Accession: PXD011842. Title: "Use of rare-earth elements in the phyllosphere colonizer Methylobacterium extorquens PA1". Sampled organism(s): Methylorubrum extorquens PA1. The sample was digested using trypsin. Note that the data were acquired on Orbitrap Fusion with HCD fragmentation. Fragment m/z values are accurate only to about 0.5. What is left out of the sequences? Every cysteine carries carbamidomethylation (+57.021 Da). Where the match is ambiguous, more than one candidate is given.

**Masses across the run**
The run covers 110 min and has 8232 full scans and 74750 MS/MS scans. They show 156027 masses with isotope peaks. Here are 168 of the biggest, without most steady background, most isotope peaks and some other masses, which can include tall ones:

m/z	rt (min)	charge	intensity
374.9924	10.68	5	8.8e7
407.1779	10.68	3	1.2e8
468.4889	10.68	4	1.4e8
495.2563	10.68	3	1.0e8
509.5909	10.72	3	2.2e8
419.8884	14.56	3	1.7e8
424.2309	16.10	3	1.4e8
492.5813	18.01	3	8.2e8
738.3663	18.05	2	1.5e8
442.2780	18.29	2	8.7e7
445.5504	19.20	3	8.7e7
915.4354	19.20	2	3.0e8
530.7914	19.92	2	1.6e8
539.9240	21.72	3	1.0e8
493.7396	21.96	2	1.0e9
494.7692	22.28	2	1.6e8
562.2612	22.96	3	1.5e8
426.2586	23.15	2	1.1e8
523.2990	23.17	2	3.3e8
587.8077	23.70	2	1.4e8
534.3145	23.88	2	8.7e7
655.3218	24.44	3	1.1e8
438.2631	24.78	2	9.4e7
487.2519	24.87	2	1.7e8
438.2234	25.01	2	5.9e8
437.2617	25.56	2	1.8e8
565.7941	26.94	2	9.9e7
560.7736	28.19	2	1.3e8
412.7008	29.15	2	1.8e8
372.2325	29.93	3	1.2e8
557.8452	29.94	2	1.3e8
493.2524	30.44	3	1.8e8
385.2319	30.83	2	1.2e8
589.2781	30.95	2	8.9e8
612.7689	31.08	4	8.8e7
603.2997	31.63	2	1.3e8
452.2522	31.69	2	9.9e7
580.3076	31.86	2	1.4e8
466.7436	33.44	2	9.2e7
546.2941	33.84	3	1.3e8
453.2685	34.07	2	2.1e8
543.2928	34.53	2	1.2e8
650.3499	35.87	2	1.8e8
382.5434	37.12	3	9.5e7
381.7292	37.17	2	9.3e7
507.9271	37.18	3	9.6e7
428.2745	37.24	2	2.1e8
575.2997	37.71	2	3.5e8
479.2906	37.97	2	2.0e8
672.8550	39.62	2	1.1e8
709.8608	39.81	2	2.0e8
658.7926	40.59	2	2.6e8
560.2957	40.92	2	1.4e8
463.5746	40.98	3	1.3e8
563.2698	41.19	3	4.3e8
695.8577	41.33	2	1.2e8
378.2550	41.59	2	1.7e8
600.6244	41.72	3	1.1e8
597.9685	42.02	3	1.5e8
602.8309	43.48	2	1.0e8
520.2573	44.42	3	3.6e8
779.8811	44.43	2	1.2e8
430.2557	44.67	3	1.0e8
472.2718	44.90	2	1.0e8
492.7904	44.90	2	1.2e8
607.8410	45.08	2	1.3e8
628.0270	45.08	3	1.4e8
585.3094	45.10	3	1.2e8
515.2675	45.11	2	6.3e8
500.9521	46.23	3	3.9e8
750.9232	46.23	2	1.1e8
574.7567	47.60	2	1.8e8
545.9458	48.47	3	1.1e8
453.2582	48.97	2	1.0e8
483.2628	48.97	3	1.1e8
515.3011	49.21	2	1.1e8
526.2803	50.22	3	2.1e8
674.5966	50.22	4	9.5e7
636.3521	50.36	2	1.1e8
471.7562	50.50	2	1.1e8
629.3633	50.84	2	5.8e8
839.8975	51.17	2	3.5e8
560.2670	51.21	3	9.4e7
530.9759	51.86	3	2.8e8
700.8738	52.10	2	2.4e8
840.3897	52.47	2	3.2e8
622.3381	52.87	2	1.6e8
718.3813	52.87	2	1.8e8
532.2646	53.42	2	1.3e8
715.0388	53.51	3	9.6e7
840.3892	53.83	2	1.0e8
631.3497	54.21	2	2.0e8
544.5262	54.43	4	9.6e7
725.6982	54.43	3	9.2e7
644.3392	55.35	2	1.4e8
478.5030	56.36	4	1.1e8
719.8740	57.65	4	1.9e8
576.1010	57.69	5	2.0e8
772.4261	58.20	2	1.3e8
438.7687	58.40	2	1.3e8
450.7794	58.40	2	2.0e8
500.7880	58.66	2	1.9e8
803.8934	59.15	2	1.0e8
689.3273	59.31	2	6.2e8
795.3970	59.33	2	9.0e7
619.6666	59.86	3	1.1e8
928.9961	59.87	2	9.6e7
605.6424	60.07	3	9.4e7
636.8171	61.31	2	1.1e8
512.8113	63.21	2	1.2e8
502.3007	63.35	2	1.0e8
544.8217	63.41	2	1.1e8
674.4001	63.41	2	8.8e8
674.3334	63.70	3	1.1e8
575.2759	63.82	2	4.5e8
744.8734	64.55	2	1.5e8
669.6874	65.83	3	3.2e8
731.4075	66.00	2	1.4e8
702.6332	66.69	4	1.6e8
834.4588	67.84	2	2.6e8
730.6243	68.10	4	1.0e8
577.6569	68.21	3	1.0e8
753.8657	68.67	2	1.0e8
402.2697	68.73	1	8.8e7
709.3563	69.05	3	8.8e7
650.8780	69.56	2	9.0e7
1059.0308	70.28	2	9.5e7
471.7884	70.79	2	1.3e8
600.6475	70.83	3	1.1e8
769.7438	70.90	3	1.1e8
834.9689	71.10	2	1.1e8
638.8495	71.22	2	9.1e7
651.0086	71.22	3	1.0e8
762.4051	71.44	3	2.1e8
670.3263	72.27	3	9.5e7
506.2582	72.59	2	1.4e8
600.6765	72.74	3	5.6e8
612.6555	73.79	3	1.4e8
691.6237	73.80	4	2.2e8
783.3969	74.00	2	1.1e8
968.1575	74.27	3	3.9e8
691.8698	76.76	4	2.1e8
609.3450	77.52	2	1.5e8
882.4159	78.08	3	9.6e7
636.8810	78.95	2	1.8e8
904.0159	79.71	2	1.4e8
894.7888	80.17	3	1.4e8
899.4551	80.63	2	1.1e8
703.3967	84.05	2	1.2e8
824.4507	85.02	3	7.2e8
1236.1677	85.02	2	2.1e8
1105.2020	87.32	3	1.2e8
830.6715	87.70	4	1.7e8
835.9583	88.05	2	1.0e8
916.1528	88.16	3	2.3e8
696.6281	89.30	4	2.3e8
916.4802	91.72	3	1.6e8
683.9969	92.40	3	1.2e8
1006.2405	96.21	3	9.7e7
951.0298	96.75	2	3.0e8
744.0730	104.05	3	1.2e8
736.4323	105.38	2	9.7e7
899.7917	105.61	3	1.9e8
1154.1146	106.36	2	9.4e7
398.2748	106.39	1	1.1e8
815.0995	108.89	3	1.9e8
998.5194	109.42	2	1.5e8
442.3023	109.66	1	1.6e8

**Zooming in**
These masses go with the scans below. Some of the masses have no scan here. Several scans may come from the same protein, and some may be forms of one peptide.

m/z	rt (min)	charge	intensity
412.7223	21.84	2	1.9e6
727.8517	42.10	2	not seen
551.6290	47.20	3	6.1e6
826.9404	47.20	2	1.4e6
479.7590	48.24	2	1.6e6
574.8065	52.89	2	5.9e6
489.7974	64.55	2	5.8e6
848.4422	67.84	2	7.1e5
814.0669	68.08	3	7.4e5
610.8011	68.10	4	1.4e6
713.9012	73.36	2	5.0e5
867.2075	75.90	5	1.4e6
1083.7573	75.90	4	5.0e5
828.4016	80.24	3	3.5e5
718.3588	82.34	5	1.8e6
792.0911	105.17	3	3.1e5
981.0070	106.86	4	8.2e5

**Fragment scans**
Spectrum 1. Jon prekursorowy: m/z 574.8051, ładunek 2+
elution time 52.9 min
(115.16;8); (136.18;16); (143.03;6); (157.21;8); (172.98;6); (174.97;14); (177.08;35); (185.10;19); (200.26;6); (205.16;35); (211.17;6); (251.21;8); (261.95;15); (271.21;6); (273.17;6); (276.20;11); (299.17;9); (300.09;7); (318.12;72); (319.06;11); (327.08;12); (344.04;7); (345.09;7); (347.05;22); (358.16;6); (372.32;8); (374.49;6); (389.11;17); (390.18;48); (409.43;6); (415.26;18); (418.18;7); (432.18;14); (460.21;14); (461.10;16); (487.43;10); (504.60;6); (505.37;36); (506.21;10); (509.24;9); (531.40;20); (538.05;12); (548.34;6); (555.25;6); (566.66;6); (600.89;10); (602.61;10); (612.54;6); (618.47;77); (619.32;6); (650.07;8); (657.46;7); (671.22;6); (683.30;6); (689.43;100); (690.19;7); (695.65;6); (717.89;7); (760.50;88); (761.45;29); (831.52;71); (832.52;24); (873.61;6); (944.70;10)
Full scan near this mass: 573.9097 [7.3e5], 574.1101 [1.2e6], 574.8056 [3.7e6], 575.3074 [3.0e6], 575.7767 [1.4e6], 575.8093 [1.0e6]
Identified fragments: 174.97 y1 +R, 390.18 y3 +QS, 505.37 y4 +D, 618.47 y5 +I, 689.43 y6 +A, 760.50 y7 +A, 831.52 y8 +A, 944.70 y9 +I, 205.16 b2 +GF, 318.12 b3 +I, 389.11 b4 +A, 460.21 b5 +A, 531.40 b6 +A, 157.21 y1-H2O, 177.08 a2, 506.21 y4 iso1, 619.32 y5 iso1, 761.45 y7 iso1, 832.52 y8 iso1
Proposed peptides:
- GFIAAAIDQSR: 0.99

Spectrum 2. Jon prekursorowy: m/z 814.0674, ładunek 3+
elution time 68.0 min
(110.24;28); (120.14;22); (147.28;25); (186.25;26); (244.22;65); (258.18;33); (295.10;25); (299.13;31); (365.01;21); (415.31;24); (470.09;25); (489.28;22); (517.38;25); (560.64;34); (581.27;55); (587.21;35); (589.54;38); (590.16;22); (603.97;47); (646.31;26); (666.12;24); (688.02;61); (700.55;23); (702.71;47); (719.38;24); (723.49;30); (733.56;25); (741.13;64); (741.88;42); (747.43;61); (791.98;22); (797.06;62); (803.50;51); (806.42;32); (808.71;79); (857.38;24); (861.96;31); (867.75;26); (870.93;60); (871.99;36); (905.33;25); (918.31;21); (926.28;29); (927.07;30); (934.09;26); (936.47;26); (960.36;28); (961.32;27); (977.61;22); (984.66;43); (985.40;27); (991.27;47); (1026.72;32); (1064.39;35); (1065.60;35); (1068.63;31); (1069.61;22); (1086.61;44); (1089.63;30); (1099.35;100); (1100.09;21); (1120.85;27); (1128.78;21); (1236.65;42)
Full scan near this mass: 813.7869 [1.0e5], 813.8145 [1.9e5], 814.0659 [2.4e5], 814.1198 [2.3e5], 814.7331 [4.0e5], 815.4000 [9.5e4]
Identified fragments: 147.28 y1 +K, 244.22 y2 +P, 700.55 y6, 415.31 y7++ +E, 960.36 y8 +M, 1120.85 y19++, 747.43 y19+++, 258.18 b3 +EAG, 186.25 b4++ +L, 1068.63 b10, 741.13 b13++ +HFQ, 806.42 b14++ +M, 870.93 b15++ +E, 581.27 b15+++, 1099.35 b19++, 110.24 immonium H, 120.14 immonium F, 1069.61 b10 iso1
Proposed peptides:
- EAGLDREILAHFQMEPETEPK: 0.90

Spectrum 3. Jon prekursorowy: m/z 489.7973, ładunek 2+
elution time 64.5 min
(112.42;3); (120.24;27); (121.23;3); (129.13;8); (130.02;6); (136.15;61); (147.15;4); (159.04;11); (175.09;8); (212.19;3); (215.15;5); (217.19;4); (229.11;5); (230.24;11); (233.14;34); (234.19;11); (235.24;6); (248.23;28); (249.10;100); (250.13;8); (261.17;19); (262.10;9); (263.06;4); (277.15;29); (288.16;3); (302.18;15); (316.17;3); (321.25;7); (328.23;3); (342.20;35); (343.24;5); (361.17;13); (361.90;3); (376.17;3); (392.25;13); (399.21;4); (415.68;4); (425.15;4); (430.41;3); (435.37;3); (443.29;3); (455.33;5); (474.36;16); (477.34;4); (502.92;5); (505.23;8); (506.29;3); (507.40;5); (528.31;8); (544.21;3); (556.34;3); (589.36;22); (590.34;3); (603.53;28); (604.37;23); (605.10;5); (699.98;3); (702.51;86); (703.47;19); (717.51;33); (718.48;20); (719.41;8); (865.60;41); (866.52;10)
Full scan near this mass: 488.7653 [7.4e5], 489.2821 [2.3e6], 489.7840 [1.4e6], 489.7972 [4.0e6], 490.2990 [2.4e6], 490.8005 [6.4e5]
Identified fragments: 147.15 y1 +K, 248.23 y2 +T, 361.17 y3 +I, 474.36 y4 +I, 589.36 y5 +D, 702.51 y6 +L, 865.60 y7 +Y, 277.15 b2 +IY, 505.23 b4 +LD, 129.13 y1-H2O, 230.24 y2-H2O, 249.10 a2, 477.34 a4, 136.15 immonium Y, 506.29 b4 iso1, 703.47 y6 iso1, 866.52 y7 iso1
Proposed peptides:
- IYLDIITK: 0.99

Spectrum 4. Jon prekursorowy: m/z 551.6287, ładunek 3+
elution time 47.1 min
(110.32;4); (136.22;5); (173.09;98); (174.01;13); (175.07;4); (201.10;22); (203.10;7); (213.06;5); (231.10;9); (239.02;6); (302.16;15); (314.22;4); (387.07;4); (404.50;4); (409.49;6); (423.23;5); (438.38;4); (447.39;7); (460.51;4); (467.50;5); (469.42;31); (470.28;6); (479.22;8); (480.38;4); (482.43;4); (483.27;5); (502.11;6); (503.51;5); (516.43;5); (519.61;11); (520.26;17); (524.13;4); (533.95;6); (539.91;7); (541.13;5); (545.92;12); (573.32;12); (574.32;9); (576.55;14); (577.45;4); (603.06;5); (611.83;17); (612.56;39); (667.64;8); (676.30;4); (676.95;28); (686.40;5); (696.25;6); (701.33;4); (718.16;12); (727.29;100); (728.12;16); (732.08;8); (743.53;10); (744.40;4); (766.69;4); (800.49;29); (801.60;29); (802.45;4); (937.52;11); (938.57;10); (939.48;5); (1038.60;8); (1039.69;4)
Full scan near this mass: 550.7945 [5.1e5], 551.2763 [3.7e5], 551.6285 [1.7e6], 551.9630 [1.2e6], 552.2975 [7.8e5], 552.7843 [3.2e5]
Identified fragments: 573.32 y5, 686.40 y6 +I, 743.53 y7 +G, 800.49 y8 +G, 937.52 y9 +H, 469.42 y9++, 1038.60 y10 +T, 520.26 y10++, 611.83 y12++ +AL, 676.30 y13++ +E, 727.29 y14++ +T, 201.10 b2 +SL, 302.16 b3 +T, 173.09 a2, 576.55 y11++ or b12++, 545.92 prec-H2O+++, 744.40 y7 iso1, 1039.69 y10 iso1
Proposed peptides:
- SLTEALTHGGIANNVR: 0.99

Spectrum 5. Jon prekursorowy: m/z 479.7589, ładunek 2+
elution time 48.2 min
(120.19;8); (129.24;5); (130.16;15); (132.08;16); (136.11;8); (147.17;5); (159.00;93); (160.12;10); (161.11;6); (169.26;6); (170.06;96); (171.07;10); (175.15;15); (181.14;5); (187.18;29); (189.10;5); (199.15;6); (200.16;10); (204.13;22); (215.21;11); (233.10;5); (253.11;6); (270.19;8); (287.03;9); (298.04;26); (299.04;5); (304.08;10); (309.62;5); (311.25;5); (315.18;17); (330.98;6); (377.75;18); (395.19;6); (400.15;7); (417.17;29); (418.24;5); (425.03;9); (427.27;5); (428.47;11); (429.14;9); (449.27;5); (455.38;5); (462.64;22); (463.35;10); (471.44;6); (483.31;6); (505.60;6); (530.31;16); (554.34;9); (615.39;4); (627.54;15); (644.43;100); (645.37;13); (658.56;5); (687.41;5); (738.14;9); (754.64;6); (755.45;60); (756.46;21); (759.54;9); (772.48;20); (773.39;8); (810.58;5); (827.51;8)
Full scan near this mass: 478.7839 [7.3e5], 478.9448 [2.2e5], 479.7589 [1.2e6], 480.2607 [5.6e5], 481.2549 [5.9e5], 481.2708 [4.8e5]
Identified fragments: 175.15 y1 +R, 304.08 y2 +E, 417.17 y3 +L, 530.31 y4 +I, 644.43 y5 +N, 772.48 y6 +Q, 315.18 b2 +WQ, 429.14 b3 +N, 755.45 y6-NH3, 418.24 y3 iso1, 645.37 y5 iso1, 756.46 y6-NH3 iso1, 773.39 y6 iso1
Proposed peptides:
- WQNILER: 0.99

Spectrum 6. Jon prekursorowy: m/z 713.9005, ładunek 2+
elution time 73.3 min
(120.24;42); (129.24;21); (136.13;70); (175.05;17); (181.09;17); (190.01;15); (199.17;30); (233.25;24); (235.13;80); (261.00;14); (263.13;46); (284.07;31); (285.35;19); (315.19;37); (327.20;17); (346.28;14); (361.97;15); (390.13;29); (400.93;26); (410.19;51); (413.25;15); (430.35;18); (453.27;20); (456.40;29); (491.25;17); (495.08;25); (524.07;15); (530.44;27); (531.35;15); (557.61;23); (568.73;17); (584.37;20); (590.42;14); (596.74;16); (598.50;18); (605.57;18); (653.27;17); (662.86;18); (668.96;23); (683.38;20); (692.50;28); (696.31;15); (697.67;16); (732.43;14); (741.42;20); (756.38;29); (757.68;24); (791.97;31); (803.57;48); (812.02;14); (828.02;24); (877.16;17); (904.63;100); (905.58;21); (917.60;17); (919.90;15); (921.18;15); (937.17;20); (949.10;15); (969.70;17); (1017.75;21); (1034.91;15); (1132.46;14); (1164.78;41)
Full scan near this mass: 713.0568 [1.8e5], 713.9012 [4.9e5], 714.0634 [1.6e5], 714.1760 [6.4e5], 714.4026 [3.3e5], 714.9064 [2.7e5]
Identified fragments: 491.25 y5, 590.42 y6 +V, 803.57 y9 +GGV, 904.63 y10 +T, 1017.75 y11 +I, 1164.78 y12 +F, 263.13 b2 +YV, 410.19 b3 +F, 129.24 y1-H2O, 235.13 a2, 120.24 immonium F, 905.58 y10 iso1
Proposed peptides:
- YVFITGGVVSSLGK: 0.90

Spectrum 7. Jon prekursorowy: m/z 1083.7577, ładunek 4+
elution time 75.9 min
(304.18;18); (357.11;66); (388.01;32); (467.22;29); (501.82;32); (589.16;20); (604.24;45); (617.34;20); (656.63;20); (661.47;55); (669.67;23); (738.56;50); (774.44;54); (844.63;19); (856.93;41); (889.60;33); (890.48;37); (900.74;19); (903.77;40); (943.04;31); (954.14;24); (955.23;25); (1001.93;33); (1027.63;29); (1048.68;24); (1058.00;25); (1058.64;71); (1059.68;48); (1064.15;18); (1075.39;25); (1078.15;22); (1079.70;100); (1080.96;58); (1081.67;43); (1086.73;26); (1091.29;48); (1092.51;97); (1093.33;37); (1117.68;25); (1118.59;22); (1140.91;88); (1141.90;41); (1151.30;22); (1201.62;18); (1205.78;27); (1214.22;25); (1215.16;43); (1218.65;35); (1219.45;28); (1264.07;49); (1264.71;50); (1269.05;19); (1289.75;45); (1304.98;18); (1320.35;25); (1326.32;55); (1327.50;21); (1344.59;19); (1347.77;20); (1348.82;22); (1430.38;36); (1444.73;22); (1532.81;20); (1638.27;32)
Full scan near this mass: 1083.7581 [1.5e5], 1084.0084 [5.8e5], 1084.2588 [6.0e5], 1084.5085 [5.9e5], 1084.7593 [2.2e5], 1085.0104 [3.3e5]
Identified fragments: 304.18 y2 +ER, 467.22 y3 +Y, 604.24 y4 +H, 661.47 y5 +G, 774.44 y6 +L, 388.01 y6++, 889.60 y7 +D, 501.82 y8++ +L, 1117.68 y9 +D, 1218.65 y10 +T, 1347.77 y11 +E, 738.56 y13++ +GA, 1092.51 y30+++, 1326.32 y36+++, 357.11 b3 +KLD, 617.34 b5 +PY, 844.63 b7 +LN, 1058.64 b9 +VD, 1091.29 b20++, 1214.22 b22++ +VF, 1264.07 b23++ +V, 1140.91 b21++ or y20++, 1201.62 y10-NH3 or y33+++, 1444.73 b13 or y26++, 1079.70 prec-H2O++++, 1059.68 b9 iso1, 1118.59 y9 iso1
Proposed peptides:
- KLDPYLNVDPGTMSPTQHGEVFVTDDGAETDLDLGHYER: 0.99

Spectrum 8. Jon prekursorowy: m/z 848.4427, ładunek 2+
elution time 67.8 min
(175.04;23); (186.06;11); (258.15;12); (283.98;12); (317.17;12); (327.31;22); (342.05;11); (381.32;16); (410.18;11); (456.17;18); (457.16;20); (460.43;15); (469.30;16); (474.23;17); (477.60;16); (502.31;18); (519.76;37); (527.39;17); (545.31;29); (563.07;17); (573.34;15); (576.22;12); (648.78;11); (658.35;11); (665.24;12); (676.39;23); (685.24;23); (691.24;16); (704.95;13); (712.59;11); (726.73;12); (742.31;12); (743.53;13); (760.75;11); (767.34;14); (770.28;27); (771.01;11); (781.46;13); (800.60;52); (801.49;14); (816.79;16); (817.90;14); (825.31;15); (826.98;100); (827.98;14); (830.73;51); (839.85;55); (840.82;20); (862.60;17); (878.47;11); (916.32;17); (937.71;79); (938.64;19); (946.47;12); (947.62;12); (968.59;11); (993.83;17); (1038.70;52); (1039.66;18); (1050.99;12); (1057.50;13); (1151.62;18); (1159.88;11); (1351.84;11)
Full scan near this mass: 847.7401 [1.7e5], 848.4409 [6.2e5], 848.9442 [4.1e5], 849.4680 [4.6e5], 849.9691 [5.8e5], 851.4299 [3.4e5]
Compared with scan 4, the neutral mass is about 43.01 Da heavier. The peaks in common include that scan's y5, y7, y8, y9, y9++, y10, y10++ and y13++.
Identified fragments: 175.04 y1 +R, 502.31 y4 +NNV, 573.34 y5 +A, 743.53 y7 +GI, 800.60 y8 +G, 937.71 y9 +H, 469.30 y9++, 1038.70 y10 +T, 519.76 y10++, 1151.62 y11 +L, 1351.84 y13 +EA, 676.39 y13++, 474.23 b4, 545.31 b5 +A, 658.35 b6 +L, 327.31 b3-H2O, 456.17 b4-H2O, 527.39 b5-H2O, 878.47 b8-H2O, 317.17 a3, 839.85 prec-H2O++, 801.49 y8 iso1, 938.64 y9 iso1, 1039.66 y10 iso1
Proposed peptides:
- [+43.0058]-SLTEALTHGGIANNVR: 0.70

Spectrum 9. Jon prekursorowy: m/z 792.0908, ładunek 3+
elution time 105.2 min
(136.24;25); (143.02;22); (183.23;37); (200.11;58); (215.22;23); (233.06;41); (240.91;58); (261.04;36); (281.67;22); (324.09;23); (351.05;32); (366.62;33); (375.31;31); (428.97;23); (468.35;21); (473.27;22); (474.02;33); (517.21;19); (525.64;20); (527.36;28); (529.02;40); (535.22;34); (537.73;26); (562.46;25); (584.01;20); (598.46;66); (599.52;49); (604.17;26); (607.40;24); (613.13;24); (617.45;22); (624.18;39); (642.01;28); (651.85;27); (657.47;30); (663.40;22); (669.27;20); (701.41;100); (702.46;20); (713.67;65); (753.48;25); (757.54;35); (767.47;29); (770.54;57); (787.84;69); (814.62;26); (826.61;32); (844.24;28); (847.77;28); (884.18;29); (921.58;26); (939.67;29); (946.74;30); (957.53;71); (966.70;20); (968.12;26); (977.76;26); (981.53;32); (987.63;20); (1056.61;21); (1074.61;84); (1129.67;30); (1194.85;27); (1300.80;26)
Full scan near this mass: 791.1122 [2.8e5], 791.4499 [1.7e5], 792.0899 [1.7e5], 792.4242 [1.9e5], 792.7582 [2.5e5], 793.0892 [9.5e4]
Identified fragments: 517.21 y5, 604.17 y6 +S, 701.41 y7 +P, 814.62 y8 +I, 977.76 y9 +Y, 826.61 y15++, 537.73 y10++ or b9++, 642.01 b11-H2O++ or y12-H2O++, 1056.61 b9-H2O or y10-H2O, 1074.61 y10 or b9, 1300.80 y12 or b11, 136.24 immonium Y, 702.46 y7 iso1
Proposed peptides:
- [+43.0058]-GSVCYLHLTLLPYIPSAGELK: 0.25

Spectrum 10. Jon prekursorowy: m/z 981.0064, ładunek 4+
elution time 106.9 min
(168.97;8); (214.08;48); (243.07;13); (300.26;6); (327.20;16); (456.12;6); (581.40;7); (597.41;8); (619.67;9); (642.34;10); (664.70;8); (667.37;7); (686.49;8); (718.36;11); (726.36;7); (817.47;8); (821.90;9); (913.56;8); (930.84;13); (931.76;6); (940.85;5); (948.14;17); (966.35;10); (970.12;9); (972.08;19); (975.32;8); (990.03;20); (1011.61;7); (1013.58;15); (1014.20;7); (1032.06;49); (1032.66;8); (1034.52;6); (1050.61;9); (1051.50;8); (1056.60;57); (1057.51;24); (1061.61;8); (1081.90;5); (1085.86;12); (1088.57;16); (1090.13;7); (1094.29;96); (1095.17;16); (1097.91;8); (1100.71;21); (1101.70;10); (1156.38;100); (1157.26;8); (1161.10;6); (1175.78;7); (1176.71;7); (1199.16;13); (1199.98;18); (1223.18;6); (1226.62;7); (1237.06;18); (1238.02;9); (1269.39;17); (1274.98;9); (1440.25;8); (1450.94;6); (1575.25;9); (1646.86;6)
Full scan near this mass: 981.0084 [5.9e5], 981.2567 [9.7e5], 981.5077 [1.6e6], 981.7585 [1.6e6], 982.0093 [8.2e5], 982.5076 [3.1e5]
Identified fragments: 718.36 y7, 817.47 y8 +V, 1100.71 y11 +GIL, 619.67 y12++ +H, 1032.06 y20++, 726.36 y21+++ +D, 1013.58 y28+++, 1056.60 y29+++ +E, 1094.29 y30+++ +I, 1156.38 y31+++ +W, 1199.16 y32+++ +E, 1274.98 y34+++ +NL, 214.08 b2 +VN, 327.20 b3 +L, 456.12 b4 +E, 642.34 b5 +W, 930.84 b15++, 970.12 b16-H2O++, 1575.25 y29-NH3++ or y29-H2O++, 1101.70 y11 iso1
Proposed peptides:
- VNLEWIEAEVFEREDPAPFLEGLHGILVPGGFGQR: 0.99

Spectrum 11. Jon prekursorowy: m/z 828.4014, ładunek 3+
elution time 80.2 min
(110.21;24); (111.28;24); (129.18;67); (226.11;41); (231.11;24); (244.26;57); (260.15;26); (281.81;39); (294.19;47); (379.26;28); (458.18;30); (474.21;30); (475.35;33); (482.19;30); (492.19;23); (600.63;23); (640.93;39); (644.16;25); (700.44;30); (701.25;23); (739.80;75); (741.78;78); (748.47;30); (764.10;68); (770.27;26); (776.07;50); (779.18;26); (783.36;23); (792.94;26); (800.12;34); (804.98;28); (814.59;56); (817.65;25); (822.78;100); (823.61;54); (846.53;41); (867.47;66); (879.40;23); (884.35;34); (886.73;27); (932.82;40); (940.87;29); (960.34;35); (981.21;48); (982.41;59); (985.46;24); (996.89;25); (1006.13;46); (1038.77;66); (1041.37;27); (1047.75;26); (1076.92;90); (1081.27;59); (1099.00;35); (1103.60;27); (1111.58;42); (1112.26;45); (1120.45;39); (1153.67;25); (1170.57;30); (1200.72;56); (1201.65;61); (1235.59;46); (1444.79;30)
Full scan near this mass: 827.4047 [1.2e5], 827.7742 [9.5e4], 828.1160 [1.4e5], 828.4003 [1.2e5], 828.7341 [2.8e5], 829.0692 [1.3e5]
Compared with scan 2, the neutral mass is about 43.00 Da heavier. Shared peaks include that scan's y2, y6 and y8. Shifted by that mass: that scan's b10 to 1111.58.
Identified fragments: 244.26 y2 +PK, 474.21 y4 +TE, 700.44 y6 +PE, 960.34 y8 +ME, 1235.59 y10 +FQ, 482.19 y12+++ +AH, 779.18 y13++ +L, 600.63 y15+++ +EI, 814.59 b7, 1111.58 b10 +ILA, 940.87 b16++, 129.18 y1-H2O, 226.11 b2-H2O or y2-H2O, 996.89 b17-H2O++ or b17-NH3++, 1120.45 y19++ or b19++, 822.78 prec-H2O+++, 110.21 immonium H
Proposed peptides:
- [+43.0058]-EAGLDREILAHFQMEPETEPK: 0.60

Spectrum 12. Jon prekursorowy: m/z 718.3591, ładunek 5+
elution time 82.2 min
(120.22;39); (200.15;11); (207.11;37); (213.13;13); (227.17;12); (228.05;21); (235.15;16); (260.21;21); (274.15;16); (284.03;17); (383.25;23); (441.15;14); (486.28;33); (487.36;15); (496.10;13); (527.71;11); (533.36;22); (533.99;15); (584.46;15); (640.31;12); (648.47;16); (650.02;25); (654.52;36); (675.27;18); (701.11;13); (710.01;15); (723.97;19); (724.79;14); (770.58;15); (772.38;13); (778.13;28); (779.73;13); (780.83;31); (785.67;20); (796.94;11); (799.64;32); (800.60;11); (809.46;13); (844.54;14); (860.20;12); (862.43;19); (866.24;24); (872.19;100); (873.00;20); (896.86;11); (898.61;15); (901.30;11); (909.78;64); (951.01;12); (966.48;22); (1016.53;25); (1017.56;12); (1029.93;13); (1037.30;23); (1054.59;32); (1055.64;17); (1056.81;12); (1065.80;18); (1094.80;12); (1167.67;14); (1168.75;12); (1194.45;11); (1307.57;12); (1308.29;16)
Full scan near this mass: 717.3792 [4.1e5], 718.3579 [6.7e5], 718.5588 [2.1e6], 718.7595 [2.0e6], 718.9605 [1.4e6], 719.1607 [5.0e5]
Identified fragments: 260.21 y2 +LK, 486.28 y4 +PE, 770.58 y6 +FH, 898.61 y7 +Q, 1054.59 y9 +GV, 1167.67 y10 +I, 584.46 y10++, 799.64 y13++ +PWF, 1029.93 y17++, 1194.45 y20++ +TVE, 1307.57 y22++ +PE, 872.19 y22+++, 909.78 y23+++ +L, 966.48 y25+++ +GL, 235.15 b2 +FS, 862.43 b9, 274.15 b3-H2O, 207.11 a2, 120.22 immonium F, 487.36 y4 iso1, 1055.64 y9 iso1, 1168.75 y10 iso1
Proposed peptides:
- FSGTSPDGLLPETVEHEGHPWFIGVQFHPELK: 0.99

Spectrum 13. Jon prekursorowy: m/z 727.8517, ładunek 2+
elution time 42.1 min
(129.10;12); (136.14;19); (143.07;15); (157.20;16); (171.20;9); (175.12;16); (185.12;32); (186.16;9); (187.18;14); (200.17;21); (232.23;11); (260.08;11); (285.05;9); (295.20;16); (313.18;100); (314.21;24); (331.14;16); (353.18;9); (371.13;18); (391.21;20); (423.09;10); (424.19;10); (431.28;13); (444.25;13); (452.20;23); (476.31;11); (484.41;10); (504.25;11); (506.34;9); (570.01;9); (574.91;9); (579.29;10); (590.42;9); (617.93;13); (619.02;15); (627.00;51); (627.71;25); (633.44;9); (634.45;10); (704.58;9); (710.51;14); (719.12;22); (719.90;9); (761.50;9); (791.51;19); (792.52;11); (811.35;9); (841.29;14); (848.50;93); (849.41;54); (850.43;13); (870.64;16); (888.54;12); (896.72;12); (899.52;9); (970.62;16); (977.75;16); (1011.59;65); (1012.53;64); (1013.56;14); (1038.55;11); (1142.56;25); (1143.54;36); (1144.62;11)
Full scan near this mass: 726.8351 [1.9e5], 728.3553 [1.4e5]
Identified fragments: 175.12 y1 +R, 391.21 y3 +SE, 504.25 y4 +I, 633.44 y5 +E, 791.51 y7 +GT, 848.50 y8 +G, 1011.59 y9 +Y, 506.34 y9++, 1142.56 y10 +M, 185.12 b2 +IA, 313.18 b3 +Q, 444.25 b4 +M, 627.00 y11-H2O++, 295.20 b3-H2O, 157.20 a2, 579.29 a5, 719.12 prec-H2O++, 136.14 immonium Y, 792.52 y7 iso1, 849.41 y8 iso1
Proposed peptides:
- IAQMYGGTEISER: 0.99

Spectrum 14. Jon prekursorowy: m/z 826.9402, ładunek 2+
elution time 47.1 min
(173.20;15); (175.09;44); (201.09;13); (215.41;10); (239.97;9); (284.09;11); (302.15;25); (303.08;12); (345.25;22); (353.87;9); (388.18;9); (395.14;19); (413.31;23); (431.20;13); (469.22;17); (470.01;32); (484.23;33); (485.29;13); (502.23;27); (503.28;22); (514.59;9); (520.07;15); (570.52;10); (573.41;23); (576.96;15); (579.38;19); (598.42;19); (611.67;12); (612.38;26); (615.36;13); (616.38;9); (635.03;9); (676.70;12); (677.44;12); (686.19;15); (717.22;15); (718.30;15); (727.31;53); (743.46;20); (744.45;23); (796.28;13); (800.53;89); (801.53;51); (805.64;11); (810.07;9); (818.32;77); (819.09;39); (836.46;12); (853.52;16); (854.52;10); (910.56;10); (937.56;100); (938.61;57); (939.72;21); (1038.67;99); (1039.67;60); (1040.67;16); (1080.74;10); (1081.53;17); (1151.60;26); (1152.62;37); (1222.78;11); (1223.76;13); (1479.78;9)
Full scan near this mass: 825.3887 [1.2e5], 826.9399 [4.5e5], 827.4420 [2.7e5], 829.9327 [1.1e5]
The same neutral mass as scan 4, at another charge and at about the same time. The peaks in common include that scan's b3, y5, y7, y8, y9, y9++, y10 and y14++.
Identified fragments: 175.09 y1 +R, 388.18 y3 +NV, 573.41 y5 +AN, 743.46 y7 +GI, 800.53 y8 +G, 937.56 y9 +H, 469.22 y9++, 1038.67 y10 +T, 1222.78 y12 +AL, 727.31 y14++ +TE, 201.09 b2 +SL, 302.15 b3 +T, 431.20 b4 +E, 615.36 b6 +AL, 853.52 b8 +TH, 910.56 b9 +G, 284.09 b3-H2O, 173.20 a2, 484.23 b5-H2O or y4-H2O, 502.23 y4 or b5, 1151.60 y11 or b12, 818.32 prec-H2O++, 801.53 y8 iso1, 854.52 b8 iso1, 938.61 y9 iso1, 1039.67 y10 iso1
Proposed peptides:
- SLTEALTHGGIANNVR: 0.99

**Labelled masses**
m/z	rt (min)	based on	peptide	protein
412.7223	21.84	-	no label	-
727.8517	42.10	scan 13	IAQMYGGTEISER	pyrG
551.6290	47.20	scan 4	SLTEALTHGGIANNVR	pyrG
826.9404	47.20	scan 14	SLTEALTHGGIANNVR	pyrG
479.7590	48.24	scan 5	WQNILER	pyrG
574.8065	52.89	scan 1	GFIAAAIDQSR	pyrG
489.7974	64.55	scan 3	IYLDIITK	pyrG
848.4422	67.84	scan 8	[+43.0058]-SLTEALTHGGIANNVR (uncertain)	pyrG, if the peptide is right
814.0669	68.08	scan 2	EAGLDREILAHFQMEPETEPK	pyrG
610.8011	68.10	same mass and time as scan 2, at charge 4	EAGLDREILAHFQMEPETEPK	pyrG
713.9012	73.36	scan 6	YVFITGGVVSSLGK	pyrG
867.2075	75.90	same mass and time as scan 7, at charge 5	KLDPYLNVDPGTMSPTQHGEVFVTDDGAETDLDLGHYER	pyrG
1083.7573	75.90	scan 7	KLDPYLNVDPGTMSPTQHGEVFVTDDGAETDLDLGHYER	pyrG
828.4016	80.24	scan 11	[+43.0058]-EAGLDREILAHFQMEPETEPK (uncertain)	pyrG, if the peptide is right
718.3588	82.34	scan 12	FSGTSPDGLLPETVEHEGHPWFIGVQFHPELK	pyrG
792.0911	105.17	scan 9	[+43.0058]-GSVCYLHLTLLPYIPSAGELK (only a guess)	pyrG, if the peptide is right
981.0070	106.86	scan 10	VNLEWIEAEVFEREDPAPFLEGLHGILVPGGFGQR	pyrG

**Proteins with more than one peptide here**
- Scans 1, 2, 3, 4, 5, 6, 7, 10, 12, 13 and 14: 10 peptides of CTP synthase (pyrG, B7KUU9, Methylorubrum extorquens). These scans cover residues 4-17, 39-77, 94-101, 252-272, 276-282, 307-357, 453-465, 487-518 and 530-540 of its 542 residues. Scans 8, 9 and 11 may belong here too.